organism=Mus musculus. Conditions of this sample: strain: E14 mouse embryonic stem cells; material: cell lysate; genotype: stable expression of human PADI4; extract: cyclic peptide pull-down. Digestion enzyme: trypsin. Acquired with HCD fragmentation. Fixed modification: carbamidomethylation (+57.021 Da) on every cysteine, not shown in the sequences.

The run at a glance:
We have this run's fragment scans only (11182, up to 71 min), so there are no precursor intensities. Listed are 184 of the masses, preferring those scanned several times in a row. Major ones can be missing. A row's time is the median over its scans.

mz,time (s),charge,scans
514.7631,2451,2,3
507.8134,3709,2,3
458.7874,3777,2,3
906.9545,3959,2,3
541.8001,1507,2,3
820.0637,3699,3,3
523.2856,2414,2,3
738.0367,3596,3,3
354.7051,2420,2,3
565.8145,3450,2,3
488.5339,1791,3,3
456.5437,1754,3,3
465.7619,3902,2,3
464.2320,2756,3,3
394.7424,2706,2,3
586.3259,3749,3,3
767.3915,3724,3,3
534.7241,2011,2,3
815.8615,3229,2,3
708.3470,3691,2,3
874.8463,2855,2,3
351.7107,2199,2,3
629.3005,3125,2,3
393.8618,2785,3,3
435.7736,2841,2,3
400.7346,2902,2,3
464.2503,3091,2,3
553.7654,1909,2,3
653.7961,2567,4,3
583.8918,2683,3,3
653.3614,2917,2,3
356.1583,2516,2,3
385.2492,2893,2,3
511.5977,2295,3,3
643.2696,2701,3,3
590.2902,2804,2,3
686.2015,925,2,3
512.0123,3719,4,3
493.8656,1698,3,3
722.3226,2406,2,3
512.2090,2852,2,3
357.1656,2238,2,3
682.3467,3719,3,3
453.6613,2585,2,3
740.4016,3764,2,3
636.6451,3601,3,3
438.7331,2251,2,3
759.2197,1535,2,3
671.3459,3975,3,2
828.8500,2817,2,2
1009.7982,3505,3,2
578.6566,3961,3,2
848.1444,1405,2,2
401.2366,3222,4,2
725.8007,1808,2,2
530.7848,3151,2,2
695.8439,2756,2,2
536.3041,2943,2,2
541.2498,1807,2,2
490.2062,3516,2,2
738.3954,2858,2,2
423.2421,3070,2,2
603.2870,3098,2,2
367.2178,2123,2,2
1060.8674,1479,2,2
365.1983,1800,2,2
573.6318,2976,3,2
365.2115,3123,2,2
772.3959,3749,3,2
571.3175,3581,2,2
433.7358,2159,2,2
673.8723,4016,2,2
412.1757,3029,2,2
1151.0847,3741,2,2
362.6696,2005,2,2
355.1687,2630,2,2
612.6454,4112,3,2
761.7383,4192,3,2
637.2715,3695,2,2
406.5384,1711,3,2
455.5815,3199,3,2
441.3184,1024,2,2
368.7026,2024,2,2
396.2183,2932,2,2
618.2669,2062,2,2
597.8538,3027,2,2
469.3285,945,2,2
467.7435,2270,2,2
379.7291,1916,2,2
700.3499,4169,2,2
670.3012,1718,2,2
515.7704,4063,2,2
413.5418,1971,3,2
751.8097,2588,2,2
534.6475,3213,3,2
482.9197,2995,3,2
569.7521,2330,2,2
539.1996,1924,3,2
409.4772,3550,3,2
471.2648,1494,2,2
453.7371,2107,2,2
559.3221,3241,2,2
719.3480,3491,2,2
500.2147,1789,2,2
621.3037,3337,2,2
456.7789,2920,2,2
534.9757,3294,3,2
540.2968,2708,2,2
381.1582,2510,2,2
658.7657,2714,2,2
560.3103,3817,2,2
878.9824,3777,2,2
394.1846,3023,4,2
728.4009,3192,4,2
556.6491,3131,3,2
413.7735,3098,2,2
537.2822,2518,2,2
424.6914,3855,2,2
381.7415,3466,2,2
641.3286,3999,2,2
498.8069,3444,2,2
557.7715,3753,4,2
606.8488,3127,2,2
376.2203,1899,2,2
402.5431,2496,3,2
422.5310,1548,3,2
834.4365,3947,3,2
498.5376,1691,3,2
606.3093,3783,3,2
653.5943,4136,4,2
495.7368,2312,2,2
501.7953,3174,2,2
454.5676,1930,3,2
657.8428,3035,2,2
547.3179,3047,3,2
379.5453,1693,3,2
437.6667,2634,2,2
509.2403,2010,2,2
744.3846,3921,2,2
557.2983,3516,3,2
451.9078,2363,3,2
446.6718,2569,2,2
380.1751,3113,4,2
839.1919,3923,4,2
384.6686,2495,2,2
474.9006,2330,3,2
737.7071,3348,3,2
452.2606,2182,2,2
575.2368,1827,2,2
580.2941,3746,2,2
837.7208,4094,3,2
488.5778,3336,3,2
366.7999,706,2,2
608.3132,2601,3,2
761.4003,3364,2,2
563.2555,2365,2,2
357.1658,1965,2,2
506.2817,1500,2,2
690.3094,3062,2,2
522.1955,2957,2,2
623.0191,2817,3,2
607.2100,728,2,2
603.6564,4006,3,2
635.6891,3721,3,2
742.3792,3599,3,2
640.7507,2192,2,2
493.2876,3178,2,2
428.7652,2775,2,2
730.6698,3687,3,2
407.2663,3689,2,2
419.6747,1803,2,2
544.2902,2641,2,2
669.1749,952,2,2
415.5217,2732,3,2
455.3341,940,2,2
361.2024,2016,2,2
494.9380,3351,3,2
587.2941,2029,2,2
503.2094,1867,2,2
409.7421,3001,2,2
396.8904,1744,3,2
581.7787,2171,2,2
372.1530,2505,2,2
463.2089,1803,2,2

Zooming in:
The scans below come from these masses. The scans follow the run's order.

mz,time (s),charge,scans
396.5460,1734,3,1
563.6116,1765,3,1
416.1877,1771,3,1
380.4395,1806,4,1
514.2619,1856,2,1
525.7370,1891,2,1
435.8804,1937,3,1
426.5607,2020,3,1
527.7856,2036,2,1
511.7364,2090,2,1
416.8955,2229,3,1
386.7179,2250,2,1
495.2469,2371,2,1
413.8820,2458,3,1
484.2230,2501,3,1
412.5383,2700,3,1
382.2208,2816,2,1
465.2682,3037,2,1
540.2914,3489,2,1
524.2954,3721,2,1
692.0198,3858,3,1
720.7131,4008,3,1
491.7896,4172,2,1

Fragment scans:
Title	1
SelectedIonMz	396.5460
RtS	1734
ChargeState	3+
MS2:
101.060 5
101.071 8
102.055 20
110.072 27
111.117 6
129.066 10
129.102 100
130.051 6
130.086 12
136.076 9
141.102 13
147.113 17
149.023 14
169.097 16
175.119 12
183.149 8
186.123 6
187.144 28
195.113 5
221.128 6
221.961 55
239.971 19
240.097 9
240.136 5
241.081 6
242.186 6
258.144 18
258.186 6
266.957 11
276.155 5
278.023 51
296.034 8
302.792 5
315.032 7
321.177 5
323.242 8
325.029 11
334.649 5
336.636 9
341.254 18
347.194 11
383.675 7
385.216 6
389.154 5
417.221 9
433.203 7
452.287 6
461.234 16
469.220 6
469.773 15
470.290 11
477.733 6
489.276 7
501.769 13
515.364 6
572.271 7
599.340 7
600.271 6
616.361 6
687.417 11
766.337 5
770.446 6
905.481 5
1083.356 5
Peptide call: KLVEEQNAEK, almost certain, 99%
Fragment ions:
101.07: imm(Q)
102.06: imm(E)
129.10: y1-H2O
130.09: y1-NH3
147.11: y1
242.19: b2
258.14: y2-H2O
276.16: y2
323.24: b3-H2O
341.25: b3
347.19: y3
452.29: b4-H2O
461.23: y4
572.27: y5-NH3
599.34: b5

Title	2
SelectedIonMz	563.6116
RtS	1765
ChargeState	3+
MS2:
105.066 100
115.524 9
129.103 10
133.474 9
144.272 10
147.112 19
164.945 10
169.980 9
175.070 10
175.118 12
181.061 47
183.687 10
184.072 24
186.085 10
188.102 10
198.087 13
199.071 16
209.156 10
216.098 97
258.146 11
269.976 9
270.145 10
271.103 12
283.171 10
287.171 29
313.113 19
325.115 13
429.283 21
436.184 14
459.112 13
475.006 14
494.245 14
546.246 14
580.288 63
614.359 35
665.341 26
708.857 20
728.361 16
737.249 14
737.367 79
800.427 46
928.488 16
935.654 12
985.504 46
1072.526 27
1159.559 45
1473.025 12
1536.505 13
Peptide call: SQGSGLSSGGAGEGQGPKK, almost certain, 99%
Fragment ions:
129.10: y1-H2O
147.11: y1
175.07: SS internal
186.09: QG internal
188.10: a2
198.09: b2-H2O
199.07: b2-NH3
216.10: b2
258.15: SGL internal
429.28: y4
580.29: y13^2
614.36: y6
665.34: y15^2
708.86: y16^2
728.36: y17-H2O^2
737.37: y17^2
800.43: y8
928.49: y10
985.50: y11
1159.56: y13

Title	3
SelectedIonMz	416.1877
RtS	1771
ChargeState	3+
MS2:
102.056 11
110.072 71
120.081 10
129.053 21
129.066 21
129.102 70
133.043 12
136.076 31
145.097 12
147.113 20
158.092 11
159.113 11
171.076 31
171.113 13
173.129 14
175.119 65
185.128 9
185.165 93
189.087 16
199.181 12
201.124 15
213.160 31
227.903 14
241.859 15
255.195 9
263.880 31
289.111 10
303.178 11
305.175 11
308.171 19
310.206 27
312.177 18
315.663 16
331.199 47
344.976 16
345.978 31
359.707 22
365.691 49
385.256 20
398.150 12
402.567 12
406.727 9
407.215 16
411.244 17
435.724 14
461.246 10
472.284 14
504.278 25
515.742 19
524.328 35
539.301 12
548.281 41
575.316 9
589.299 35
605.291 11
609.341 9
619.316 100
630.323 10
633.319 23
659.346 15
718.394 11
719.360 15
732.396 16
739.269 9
Peptide call: TDCSSSHSPIR, almost certain, 99%
Fragment ions:
110.07: imm(H)
133.04: imm(C(cam))
158.09: y1-NH3
175.12: y1
189.09: a2
305.18: y5^2
385.26: y3
435.72: y8^2
472.28: y4
515.74: y9^2
609.34: y5

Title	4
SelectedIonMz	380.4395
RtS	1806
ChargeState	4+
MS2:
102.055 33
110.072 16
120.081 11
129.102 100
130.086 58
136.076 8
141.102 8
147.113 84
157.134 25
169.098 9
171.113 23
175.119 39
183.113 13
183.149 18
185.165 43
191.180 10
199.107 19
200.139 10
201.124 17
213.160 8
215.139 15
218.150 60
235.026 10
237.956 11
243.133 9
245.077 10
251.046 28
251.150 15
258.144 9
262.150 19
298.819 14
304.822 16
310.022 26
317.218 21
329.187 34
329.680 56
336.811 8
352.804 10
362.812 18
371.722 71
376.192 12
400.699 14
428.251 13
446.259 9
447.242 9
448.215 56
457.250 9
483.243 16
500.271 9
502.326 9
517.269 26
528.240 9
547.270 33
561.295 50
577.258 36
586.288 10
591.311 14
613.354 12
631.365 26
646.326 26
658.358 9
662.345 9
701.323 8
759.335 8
Peptide call: RKGDEVDGTDEVAK, almost certain, 99%
Fragment ions:
102.06: imm(E)
129.10: y1-H2O
130.09: y1-NH3
147.11: y1
200.14: y2-H2O
201.12: y2-NH3
218.15: y2
317.22: y3
400.70: b7^2
428.25: y4-H2O
446.26: y4
457.25: b4
528.24: b10-H2O^2
561.30: y5
586.29: b5
662.35: y6

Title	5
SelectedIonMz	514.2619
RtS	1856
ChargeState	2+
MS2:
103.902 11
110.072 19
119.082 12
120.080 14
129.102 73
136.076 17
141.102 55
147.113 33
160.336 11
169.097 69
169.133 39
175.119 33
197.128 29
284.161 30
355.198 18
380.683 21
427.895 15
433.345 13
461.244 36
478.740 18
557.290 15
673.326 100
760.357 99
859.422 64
Peptide call: APVSPDSAQR, almost certain, 99%
Fragment ions:
141.10: a2
169.10: b2
169.13: PV-CO internal
175.12: y1
197.13: PV internal
284.16: PVS internal
355.20: b4
380.68: y7^2
461.24: y4
478.74: y9^2
673.33: y6
760.36: y7
859.42: y8

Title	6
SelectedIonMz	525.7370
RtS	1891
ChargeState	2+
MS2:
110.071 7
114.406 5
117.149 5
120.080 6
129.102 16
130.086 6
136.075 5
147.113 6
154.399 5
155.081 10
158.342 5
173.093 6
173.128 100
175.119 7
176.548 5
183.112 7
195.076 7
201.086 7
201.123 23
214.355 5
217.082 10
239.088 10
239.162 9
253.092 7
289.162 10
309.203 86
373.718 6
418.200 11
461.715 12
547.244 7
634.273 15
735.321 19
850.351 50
Peptide call: SLDTSEEGGR, almost certain, 99%
Fragment ions:
173.13: a2
175.12: y1
183.11: b2-H2O
201.12: b2
217.08: DT internal
289.16: y3
418.20: y4
547.24: y5
634.27: y6
735.32: y7
850.35: y8

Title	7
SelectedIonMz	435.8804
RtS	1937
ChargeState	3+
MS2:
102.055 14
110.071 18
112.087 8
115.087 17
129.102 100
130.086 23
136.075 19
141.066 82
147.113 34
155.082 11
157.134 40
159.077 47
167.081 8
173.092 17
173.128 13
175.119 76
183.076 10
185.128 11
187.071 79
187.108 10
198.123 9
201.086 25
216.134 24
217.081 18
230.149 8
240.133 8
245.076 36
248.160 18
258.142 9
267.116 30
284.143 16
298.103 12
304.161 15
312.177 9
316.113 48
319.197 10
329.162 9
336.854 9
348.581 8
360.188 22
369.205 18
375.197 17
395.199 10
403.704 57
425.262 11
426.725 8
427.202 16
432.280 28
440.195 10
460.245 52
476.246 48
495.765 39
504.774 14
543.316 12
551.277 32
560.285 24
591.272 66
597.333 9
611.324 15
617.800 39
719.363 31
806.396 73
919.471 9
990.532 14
Peptide call: ADEALSKDTAER, almost certain, 99%
Fragment ions:
102.06: imm(E)
112.09: imm(R-NH3)
155.08: TA-H2O internal
157.13: AL-CO internal
159.08: a2
173.09: TA internal
175.12: y1
183.08: EA-H2O internal
185.13: AL internal
187.07: b2
198.12: SK-H2O internal
201.09: EA internal
216.13: SK internal
217.08: DT internal
245.08: DE internal
298.10: b3-H2O
304.16: y2
316.11: b3
360.19: y6^2
375.20: y3
403.70: y7^2
460.25: y8^2
476.25: y4
495.77: y9^2
551.28: y10-H2O^2
560.29: y10^2
591.27: y5
617.80: y11^2
719.36: y6
806.40: y7
990.53: y9

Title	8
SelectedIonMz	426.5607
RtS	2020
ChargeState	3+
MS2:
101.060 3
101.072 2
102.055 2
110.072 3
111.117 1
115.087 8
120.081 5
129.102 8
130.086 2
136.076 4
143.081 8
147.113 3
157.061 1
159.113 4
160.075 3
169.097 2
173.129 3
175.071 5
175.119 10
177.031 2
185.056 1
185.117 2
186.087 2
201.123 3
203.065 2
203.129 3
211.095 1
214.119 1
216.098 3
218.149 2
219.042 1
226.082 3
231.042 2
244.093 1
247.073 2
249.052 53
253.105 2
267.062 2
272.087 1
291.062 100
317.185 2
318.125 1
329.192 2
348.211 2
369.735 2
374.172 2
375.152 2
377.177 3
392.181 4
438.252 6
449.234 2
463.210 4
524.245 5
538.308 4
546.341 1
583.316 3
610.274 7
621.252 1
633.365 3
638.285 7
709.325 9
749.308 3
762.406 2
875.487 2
Peptide call: DSSLLESDKKR, highly likely, 90%
Fragment ions:
102.06: imm(E)
175.07: a2
175.12: y1
185.06: b2-H2O
203.07: b2
272.09: b3-H2O
317.19: y5^2
438.25: y7^2
538.31: y9^2
546.34: y4
633.37: y5
762.41: y6
875.49: y7
Probable co-eluting peptide: AAANFSDR (2+, m/z 426.20): b2 143.08, b3 214.12, y3 377.18, y4 524.25, y5 638.29, y6 709.33

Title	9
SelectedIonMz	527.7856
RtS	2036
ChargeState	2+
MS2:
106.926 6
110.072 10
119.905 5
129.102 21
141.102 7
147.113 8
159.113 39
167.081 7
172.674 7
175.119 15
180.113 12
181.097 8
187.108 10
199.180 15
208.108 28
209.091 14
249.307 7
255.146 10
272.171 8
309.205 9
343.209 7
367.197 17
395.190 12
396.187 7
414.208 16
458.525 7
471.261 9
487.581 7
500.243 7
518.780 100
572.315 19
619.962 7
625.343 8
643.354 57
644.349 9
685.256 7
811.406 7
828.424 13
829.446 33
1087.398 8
Peptide call: QPSVATQAPR, almost certain, 99%
Fragment ions:
159.11: SV-CO internal
175.12: y1
187.11: SV internal
208.11: b2-H2O
209.09: b2-NH3
255.15: y2-NH3
272.17: y2
343.21: y3
395.19: b4-NH3
518.78: precursor-H2O^2
572.32: y5
625.34: y6-H2O
643.35: y6
829.45: y8

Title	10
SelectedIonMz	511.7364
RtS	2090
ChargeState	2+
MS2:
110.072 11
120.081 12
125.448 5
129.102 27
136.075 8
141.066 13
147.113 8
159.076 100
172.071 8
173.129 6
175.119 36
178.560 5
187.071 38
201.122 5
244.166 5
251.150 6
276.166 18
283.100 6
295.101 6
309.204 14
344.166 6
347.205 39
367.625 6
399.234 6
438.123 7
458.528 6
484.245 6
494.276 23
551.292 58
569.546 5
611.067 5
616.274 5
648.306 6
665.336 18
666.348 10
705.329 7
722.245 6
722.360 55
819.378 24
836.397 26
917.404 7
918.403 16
Peptide call: DANGNGFATR, almost certain, 99%
Fragment ions:
120.08: imm(F)
159.08: a2
172.07: NG internal
175.12: y1
187.07: b2
276.17: y2
283.10: b3-H2O
347.21: y3
494.28: y4
551.29: y5
648.31: y6-NH3
665.34: y6
705.33: y7-NH3
722.36: y7
819.38: y8-NH3
836.40: y8

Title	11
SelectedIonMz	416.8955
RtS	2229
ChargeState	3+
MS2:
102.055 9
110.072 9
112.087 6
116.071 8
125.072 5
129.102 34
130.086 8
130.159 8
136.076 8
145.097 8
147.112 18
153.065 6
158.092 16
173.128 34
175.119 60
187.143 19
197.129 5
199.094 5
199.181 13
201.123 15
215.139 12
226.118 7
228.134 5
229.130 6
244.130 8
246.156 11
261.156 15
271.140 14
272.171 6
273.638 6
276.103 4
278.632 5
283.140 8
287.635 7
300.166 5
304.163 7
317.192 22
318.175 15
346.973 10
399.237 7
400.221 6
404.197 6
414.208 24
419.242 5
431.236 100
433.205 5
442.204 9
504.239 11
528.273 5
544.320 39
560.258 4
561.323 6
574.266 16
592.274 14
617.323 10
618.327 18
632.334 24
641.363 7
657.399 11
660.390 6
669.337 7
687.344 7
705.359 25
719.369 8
Peptide call: KM[Oxidation]QSTLINAAR, almost certain, 99%
Fragment ions:
112.09: imm(R-NH3)
158.09: y1-NH3
175.12: y1
187.14: TL-CO internal
197.13: TL-H2O internal
215.14: TL internal
228.13: IN internal
229.13: y2-NH3
246.16: y2
276.10: M[Oxidation]Q internal
287.64: b5-H2O^2
300.17: y3-NH3
317.19: y3
404.20: b3
414.21: y4-NH3
431.24: y4
528.27: b5-CH4SO
544.32: y5
574.27: b5-H2O
592.27: b5
641.36: b6-CH4SO
657.40: y6
687.34: b6-H2O
705.36: b6

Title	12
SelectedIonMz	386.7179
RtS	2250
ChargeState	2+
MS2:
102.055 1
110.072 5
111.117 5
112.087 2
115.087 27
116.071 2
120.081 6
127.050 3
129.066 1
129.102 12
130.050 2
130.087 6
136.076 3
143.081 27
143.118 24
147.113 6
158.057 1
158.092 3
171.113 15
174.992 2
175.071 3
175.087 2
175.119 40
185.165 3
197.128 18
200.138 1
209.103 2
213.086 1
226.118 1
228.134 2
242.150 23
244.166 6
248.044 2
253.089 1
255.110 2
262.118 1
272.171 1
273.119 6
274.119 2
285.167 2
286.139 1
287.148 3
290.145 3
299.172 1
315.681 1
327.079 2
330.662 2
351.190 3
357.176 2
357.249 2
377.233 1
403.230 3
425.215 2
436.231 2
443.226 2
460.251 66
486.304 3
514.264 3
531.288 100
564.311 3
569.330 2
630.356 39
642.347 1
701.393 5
Peptide call: AAVAGLDR, almost certain, 99%
Fragment ions:
112.09: imm(R-NH3)
115.09: a2
129.07: AG internal
143.08: b2
143.12: AV-CO internal
158.09: y1-NH3
171.11: AV internal
175.12: y1
228.13: VAG internal
242.15: b3
273.12: y2-NH3
286.14: GLD internal
290.15: y2
299.17: AVAG internal
315.68: y6^2
357.18: AGLD internal
403.23: y3
443.23: y4-NH3
460.25: y4
514.26: y5-NH3
531.29: y5
630.36: y6
701.39: y7

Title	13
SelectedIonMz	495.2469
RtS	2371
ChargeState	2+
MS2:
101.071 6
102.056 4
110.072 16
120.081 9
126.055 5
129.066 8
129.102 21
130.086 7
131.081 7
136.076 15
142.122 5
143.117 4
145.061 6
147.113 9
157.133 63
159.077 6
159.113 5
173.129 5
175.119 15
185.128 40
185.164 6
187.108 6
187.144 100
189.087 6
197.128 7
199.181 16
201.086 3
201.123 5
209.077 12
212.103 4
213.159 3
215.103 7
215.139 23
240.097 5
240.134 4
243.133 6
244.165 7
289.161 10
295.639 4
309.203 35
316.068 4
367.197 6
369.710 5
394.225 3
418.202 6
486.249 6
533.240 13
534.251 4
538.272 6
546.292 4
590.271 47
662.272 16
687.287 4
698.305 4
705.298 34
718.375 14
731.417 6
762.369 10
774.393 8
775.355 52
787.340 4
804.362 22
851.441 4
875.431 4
Peptide call: TILEDENR, almost certain, 99%
Fragment ions:
102.06: imm(E)
175.12: y1
187.14: a2
197.13: b2-H2O
215.14: b2
289.16: y2
418.20: y3
662.27: y5
775.36: y6

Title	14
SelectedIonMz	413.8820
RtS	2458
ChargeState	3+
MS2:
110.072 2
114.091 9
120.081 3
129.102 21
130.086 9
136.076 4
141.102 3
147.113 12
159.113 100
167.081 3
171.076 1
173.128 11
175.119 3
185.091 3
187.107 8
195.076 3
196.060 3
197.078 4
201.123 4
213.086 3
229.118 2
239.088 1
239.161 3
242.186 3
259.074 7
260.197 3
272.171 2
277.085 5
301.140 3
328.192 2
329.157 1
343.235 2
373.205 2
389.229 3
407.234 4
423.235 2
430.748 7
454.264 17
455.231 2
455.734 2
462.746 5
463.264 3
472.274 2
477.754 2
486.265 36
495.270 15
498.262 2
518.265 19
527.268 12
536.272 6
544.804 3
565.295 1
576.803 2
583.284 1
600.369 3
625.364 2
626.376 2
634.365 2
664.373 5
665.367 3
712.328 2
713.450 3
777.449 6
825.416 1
Peptide call: SVEM[Oxidation]LKEM[Oxidation]IK, almost certain, 99%
Fragment ions:
129.10: y1-H2O
130.09: y1-NH3
147.11: y1
159.11: a2
187.11: b2
201.12: VE-CO internal
229.12: VE internal
242.19: y2-H2O
259.07: EM[Oxidation]-H2O internal
260.20: y2
277.09: EM[Oxidation] internal
343.24: y3-CH4SO
389.23: y6^2
407.23: y3
430.75: y7-CH4SO^2
462.75: y7^2
472.27: y4-CH4SO
495.27: y8-CH4SO^2
518.27: y4-H2O
527.27: y8^2
536.27: y4
544.80: y9-CH4SO^2
576.80: y9^2
600.37: y5-CH4SO
664.37: y5
713.45: y6-CH4SO
777.45: y6

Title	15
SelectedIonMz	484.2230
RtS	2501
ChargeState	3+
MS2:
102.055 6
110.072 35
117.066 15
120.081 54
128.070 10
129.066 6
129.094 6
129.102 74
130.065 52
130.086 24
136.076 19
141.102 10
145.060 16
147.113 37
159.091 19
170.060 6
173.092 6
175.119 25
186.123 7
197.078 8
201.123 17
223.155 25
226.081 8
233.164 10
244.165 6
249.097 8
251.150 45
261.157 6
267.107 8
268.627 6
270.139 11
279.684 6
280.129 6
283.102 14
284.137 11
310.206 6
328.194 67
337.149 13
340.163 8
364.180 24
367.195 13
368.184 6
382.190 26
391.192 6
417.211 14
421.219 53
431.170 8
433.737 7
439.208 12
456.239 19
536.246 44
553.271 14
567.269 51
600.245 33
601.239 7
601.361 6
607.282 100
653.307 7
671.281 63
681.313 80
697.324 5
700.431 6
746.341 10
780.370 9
Peptide call: HIMGQNVADYM[Oxidation]R, almost certain, 99%
Fragment ions:
110.07: imm(H)
136.08: imm(Y)
175.12: y1
223.16: a2
251.15: b2
284.14: b5^2
364.18: b3-H2O
382.19: b3
417.21: b8-H2O^2
421.22: y3-CH4SO
431.17: MGQN internal
439.21: b4
536.25: y4-CH4SO
567.27: b5
600.25: y4
607.28: y5-CH4SO
671.28: y5
681.31: b6

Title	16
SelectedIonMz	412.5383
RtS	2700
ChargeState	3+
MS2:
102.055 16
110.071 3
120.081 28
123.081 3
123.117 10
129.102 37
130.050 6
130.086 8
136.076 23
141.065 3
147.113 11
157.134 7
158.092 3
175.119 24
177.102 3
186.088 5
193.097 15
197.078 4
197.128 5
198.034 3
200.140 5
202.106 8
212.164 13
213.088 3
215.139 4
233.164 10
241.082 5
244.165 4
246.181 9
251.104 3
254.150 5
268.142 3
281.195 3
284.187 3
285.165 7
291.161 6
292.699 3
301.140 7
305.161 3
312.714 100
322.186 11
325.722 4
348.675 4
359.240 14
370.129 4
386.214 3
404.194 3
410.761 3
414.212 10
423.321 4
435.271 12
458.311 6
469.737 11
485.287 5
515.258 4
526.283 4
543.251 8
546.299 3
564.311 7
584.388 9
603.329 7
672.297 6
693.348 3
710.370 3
Peptide call: RQEEEELFR, almost certain, 99%
Fragment ions:
102.06: imm(E)
120.08: imm(F)
158.09: y1-NH3
175.12: y1
268.14: b2-NH3
285.17: b2
305.16: y2-NH3
322.19: y2
386.21: a3
414.21: b3
435.27: y3
515.26: a4
543.25: b4
546.30: y4-H2O
564.31: y4
672.30: b5
693.35: y5

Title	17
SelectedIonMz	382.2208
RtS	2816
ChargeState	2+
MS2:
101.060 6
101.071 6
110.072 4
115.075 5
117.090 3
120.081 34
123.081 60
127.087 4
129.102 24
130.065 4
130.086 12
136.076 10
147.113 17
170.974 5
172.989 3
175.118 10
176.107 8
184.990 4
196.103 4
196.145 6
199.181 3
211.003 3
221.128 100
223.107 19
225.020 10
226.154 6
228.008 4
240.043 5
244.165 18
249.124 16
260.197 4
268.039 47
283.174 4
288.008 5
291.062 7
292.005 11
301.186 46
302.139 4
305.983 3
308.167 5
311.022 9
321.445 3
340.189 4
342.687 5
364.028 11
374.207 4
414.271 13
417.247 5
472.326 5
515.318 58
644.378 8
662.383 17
Peptide call: TFTIGPK, almost certain, 99%
Fragment ions:
120.08: imm(F)
129.10: y1-H2O
130.09: y1-NH3
147.11: y1
221.13: a2
226.15: y2-H2O
244.17: y2
249.12: b2
283.17: y3-H2O
301.19: y3
414.27: y4
515.32: y5
644.38: y6-H2O
662.38: y6

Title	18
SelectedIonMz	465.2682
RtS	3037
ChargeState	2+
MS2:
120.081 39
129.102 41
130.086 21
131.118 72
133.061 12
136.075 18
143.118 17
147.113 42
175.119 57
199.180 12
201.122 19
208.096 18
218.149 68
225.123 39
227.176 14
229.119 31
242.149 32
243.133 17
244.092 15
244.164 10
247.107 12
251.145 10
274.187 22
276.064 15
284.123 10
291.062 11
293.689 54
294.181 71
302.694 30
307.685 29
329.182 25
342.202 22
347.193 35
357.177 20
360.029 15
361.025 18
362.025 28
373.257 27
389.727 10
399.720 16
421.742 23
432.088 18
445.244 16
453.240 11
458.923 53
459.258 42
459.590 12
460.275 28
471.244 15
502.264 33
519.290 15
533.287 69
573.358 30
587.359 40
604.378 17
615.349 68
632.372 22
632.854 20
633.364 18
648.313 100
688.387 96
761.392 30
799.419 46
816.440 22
Peptide call: LQDLLEAK, almost certain, 99%
Fragment ions:
129.10: y1-H2O
130.09: y1-NH3
147.11: y1
201.12: y2-NH3
218.15: y2
225.12: b2-NH3
242.15: b2
329.18: a3
342.20: DLL internal
347.19: y3
357.18: b3
399.72: y7-H2O^2
460.28: y4
471.24: DLLE internal
573.36: y5
688.39: y6
799.42: y7-NH3
816.44: y7

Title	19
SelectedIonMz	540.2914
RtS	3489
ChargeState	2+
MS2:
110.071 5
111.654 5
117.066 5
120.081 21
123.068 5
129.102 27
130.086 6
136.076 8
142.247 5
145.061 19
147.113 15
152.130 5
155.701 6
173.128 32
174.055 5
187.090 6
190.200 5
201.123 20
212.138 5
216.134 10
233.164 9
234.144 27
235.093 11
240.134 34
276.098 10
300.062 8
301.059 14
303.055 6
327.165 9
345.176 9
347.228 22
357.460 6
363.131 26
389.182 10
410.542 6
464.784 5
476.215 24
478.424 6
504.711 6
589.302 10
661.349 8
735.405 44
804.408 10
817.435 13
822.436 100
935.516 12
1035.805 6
Peptide call: GSLSGW[Dioxidation]ILSK, highly likely, 85%
Fragment ions:
117.07: a2
129.10: y1-H2O
130.09: y1-NH3
145.06: b2
147.11: y1
173.13: SL-CO internal
201.12: SL internal
216.13: y2-H2O
234.14: y2
240.13: b3-H2O
276.10: GW[Dioxidation] internal
327.17: b4-H2O
345.18: b4
347.23: y3
363.13: SGW[Dioxidation] internal
389.18: GW[Dioxidation]I internal
476.22: LSGW[Dioxidation] internal
661.35: y5-NH3
735.41: y6
822.44: y7
935.52: y8

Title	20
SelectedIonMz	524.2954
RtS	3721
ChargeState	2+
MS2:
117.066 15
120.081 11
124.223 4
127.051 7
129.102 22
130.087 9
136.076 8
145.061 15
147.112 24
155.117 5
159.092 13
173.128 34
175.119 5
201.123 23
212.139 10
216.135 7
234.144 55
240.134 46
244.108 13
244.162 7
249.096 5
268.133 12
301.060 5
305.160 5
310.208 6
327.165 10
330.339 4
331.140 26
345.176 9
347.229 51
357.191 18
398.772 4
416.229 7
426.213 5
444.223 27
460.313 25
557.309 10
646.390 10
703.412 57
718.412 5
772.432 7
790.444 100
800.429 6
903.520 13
Against scan 19, the neutral mass is about 31.99 Da lighter. Recurring here: scan 19's b2, b4, y1, y2 and y3. Moved by the same mass: scan 19's y6 to 703.41, y7 to 790.44, y8 to 903.52.
Peptide call: GSLSGWILSK, almost certain, 99%
Fragment ions:
117.07: a2
127.05: b2-H2O
129.10: y1-H2O
130.09: y1-NH3
145.06: b2
147.11: y1
159.09: imm(W)
173.13: SL-CO internal
201.12: SL internal
216.14: y2-H2O
234.14: y2
240.13: b3-H2O
244.11: GW internal
327.17: b4-H2O
331.14: SGW internal
345.18: b4
347.23: y3
357.19: GWI internal
444.22: LSGW internal
460.31: y4
646.39: y5
703.41: y6
772.43: y7-H2O
790.44: y7
903.52: y8

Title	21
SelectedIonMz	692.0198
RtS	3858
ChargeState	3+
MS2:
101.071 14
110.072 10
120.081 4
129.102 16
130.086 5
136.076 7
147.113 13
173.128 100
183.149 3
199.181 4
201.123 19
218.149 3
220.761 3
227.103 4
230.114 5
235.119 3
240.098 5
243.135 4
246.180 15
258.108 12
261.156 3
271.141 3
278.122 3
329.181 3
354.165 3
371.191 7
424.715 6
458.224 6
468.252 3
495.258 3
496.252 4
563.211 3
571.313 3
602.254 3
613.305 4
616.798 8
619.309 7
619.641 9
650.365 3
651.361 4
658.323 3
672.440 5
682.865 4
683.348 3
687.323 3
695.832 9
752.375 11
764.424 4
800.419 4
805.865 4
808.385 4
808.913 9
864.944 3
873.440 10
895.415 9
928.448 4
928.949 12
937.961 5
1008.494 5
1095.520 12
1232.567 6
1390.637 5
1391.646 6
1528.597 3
Peptide call: SLQELLSAHSLSSW[Dioxidation]GAEVK, highly likely, 85%
Fragment ions:
101.07: imm(Q)
110.07: imm(H)
129.10: y1-H2O
130.09: y1-NH3
147.11: y1
173.13: a2
201.12: b2
230.11: QE-CO internal
240.10: QE-H2O internal
243.14: y5-H2O^2
246.18: y2
258.11: QE internal
329.18: b3
371.19: LQE internal
458.22: b4
571.31: b5
616.80: y11^2
687.32: y13-NH3^2
695.83: y13^2
752.38: y14^2
808.39: y7
808.91: y15^2
873.44: y16^2
895.42: y8
928.45: y17-H2O^2
928.95: y17-NH3^2
1008.49: y9
1095.52: y10
1232.57: y11
1390.64: y13
1391.65: y13 M+1

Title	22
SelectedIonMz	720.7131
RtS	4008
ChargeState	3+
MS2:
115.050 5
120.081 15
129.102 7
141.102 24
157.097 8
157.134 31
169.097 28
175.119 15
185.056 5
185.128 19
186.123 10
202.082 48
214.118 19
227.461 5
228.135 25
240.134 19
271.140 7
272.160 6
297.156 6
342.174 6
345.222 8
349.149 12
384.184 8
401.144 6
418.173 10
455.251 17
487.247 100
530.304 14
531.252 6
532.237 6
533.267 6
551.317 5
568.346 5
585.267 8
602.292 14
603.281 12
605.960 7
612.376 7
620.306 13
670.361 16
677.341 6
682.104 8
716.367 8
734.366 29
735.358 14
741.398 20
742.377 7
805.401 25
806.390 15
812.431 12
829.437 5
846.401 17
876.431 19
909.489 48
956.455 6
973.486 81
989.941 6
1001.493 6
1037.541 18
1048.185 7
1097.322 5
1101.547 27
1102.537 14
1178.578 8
Peptide call: SNFSLAILNVGAPAAGM[Oxidation]NAAVR, almost certain, 99%
Fragment ions:
120.08: imm(F)
129.10: VG-CO internal
141.10: AP-CO internal
157.10: VG internal
157.13: LA-CO internal
169.10: AP internal
175.12: y1
185.06: b2-NH3
185.13: LA internal
186.12: NV-CO internal
202.08: b2
214.12: NV internal
228.14: LN internal
240.13: APA internal
271.14: NVG internal
272.16: SLA internal
297.16: GAPA internal
345.22: y3
349.15: b3
418.17: b4-H2O
455.25: y10-CH4SO^2
487.25: y10^2
530.30: y5
531.25: b5-H2O
532.24: b5-NH3
602.29: b6-H2O
603.28: b6-NH3
620.31: b6
670.36: y7-CH4SO
677.34: y6
716.37: b7-NH3
734.37: y7
741.40: y8-CH4SO
805.40: y8
829.44: b8-NH3
876.43: y9
909.49: y10-CH4SO
956.46: y10-NH3
973.49: y10
1101.55: y12

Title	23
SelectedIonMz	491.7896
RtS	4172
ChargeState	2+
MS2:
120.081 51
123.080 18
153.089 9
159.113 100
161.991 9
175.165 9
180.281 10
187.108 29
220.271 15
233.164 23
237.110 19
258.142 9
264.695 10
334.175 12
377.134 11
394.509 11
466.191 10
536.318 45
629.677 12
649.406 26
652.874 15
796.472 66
Peptide call: SVFLTFLR, highly likely, 90%
Fragment ions:
120.08: imm(F)
159.11: a2
187.11: b2
334.18: b3
536.32: y4
649.41: y5
796.47: y6

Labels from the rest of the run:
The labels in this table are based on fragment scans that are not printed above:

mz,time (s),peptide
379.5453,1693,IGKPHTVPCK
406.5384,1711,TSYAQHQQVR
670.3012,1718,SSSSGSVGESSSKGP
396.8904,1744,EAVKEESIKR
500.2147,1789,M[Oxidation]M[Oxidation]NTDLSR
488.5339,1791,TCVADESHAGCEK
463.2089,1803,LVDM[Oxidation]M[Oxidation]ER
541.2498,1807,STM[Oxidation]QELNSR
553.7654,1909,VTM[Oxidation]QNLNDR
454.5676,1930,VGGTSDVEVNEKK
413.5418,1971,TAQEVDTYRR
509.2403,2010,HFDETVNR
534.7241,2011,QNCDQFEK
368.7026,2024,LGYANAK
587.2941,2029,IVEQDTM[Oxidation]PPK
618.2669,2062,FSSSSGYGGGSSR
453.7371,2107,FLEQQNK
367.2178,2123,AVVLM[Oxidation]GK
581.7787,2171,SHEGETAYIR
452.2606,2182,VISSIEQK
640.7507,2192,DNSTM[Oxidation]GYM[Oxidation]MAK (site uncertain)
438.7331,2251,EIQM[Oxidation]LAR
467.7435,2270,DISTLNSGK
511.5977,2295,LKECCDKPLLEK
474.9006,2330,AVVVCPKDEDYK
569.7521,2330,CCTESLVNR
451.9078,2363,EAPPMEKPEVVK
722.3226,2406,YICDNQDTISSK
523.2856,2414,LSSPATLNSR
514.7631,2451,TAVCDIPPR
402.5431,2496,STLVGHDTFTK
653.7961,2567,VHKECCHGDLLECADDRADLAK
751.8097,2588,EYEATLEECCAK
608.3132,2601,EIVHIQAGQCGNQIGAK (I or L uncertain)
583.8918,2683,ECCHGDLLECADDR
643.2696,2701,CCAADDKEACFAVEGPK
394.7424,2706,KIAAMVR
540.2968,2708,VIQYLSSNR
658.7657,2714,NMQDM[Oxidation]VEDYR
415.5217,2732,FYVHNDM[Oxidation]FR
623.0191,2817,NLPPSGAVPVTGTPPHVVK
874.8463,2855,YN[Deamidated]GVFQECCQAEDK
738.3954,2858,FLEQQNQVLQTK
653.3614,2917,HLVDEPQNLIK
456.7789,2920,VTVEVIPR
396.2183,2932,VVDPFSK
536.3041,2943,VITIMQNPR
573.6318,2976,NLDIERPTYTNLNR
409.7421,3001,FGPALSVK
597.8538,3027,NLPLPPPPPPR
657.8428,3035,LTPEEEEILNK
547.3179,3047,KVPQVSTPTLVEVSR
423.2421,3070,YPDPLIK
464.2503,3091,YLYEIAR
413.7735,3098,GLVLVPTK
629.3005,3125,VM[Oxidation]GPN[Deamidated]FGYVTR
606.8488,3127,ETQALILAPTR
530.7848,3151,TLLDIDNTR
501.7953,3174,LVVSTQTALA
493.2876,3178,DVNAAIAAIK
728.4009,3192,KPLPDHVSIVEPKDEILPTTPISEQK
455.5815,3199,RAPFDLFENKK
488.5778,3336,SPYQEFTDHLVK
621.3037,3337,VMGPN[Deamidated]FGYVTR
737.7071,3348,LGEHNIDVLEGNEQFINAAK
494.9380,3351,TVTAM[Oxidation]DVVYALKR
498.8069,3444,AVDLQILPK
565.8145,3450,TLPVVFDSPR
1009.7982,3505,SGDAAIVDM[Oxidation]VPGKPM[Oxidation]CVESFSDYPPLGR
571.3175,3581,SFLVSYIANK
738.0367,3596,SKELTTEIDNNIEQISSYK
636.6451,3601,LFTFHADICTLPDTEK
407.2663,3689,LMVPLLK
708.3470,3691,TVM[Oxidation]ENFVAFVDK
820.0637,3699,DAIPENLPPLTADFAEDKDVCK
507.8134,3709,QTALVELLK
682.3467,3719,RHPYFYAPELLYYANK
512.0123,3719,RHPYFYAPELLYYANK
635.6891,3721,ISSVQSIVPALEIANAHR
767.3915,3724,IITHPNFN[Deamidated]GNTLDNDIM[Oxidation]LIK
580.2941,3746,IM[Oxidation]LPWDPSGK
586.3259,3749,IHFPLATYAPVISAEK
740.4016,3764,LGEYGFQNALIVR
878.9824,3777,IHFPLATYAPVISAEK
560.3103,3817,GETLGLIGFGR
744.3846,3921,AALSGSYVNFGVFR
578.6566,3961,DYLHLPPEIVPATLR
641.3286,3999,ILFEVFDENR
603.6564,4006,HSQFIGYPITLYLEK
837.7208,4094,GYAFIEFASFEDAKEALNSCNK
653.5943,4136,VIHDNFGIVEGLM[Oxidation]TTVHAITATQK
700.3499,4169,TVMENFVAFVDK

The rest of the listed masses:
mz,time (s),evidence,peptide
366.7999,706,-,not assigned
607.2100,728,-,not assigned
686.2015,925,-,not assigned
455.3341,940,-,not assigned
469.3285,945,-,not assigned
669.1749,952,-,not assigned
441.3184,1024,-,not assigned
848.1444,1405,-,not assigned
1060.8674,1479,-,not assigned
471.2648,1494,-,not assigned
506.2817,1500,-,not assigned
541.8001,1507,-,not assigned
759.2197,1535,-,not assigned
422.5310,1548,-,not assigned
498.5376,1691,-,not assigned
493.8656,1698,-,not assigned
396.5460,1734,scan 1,KLVEEQNAEK
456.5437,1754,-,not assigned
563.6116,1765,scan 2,SQGSGLSSGGAGEGQGPKK
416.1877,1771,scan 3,TDCSSSHSPIR
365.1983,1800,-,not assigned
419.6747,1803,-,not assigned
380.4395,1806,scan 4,RKGDEVDGTDEVAK
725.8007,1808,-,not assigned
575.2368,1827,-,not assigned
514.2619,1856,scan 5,APVSPDSAQR
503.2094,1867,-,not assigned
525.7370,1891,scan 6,SLDTSEEGGR
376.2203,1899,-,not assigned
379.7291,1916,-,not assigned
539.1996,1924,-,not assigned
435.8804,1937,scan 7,ADEALSKDTAER
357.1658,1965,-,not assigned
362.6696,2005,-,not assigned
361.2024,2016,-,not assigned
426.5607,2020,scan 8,DSSLLESDKKR
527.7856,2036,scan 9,QPSVATQAPR
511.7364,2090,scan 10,DANGNGFATR
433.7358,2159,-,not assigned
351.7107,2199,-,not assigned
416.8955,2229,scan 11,KM[Oxidation]QSTLINAAR
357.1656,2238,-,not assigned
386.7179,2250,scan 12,AAVAGLDR
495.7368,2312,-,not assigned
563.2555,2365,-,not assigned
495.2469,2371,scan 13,TILEDENR
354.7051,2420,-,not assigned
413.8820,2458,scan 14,SVEM[Oxidation]LKEM[Oxidation]IK
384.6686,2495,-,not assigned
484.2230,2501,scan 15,HIMGQNVADYM[Oxidation]R
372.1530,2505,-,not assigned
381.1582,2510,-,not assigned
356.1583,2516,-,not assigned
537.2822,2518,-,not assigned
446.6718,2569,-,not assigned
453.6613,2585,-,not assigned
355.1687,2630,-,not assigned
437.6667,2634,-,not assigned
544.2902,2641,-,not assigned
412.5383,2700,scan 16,RQEEEELFR
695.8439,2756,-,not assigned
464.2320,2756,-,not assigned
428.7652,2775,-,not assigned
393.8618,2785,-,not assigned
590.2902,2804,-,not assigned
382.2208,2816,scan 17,TFTIGPK
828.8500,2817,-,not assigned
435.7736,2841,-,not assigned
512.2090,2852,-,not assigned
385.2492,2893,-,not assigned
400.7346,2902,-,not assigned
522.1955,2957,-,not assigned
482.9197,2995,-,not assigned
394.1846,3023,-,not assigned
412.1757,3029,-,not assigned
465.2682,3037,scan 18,LQDLLEAK
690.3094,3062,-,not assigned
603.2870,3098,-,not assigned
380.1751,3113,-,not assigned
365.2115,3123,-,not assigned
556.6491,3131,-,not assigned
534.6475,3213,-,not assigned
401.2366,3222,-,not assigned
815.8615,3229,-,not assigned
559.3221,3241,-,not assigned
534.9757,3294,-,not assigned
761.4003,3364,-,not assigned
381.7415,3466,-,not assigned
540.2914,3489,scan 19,GSLSGW[Dioxidation]ILSK
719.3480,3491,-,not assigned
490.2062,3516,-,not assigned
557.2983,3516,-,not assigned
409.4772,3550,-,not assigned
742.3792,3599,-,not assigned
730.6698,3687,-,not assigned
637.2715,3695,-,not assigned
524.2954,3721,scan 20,GSLSGWILSK
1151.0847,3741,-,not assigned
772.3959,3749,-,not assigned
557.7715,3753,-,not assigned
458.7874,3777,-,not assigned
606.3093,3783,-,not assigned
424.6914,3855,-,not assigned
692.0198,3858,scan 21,SLQELLSAHSLSSW[Dioxidation]GAEVK
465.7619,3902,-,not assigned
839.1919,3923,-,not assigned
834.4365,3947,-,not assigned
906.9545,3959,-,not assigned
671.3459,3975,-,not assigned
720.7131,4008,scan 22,SNFSLAILNVGAPAAGM[Oxidation]NAAVR
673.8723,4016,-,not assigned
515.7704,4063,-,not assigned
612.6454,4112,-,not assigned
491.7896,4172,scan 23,SVFLTFLR
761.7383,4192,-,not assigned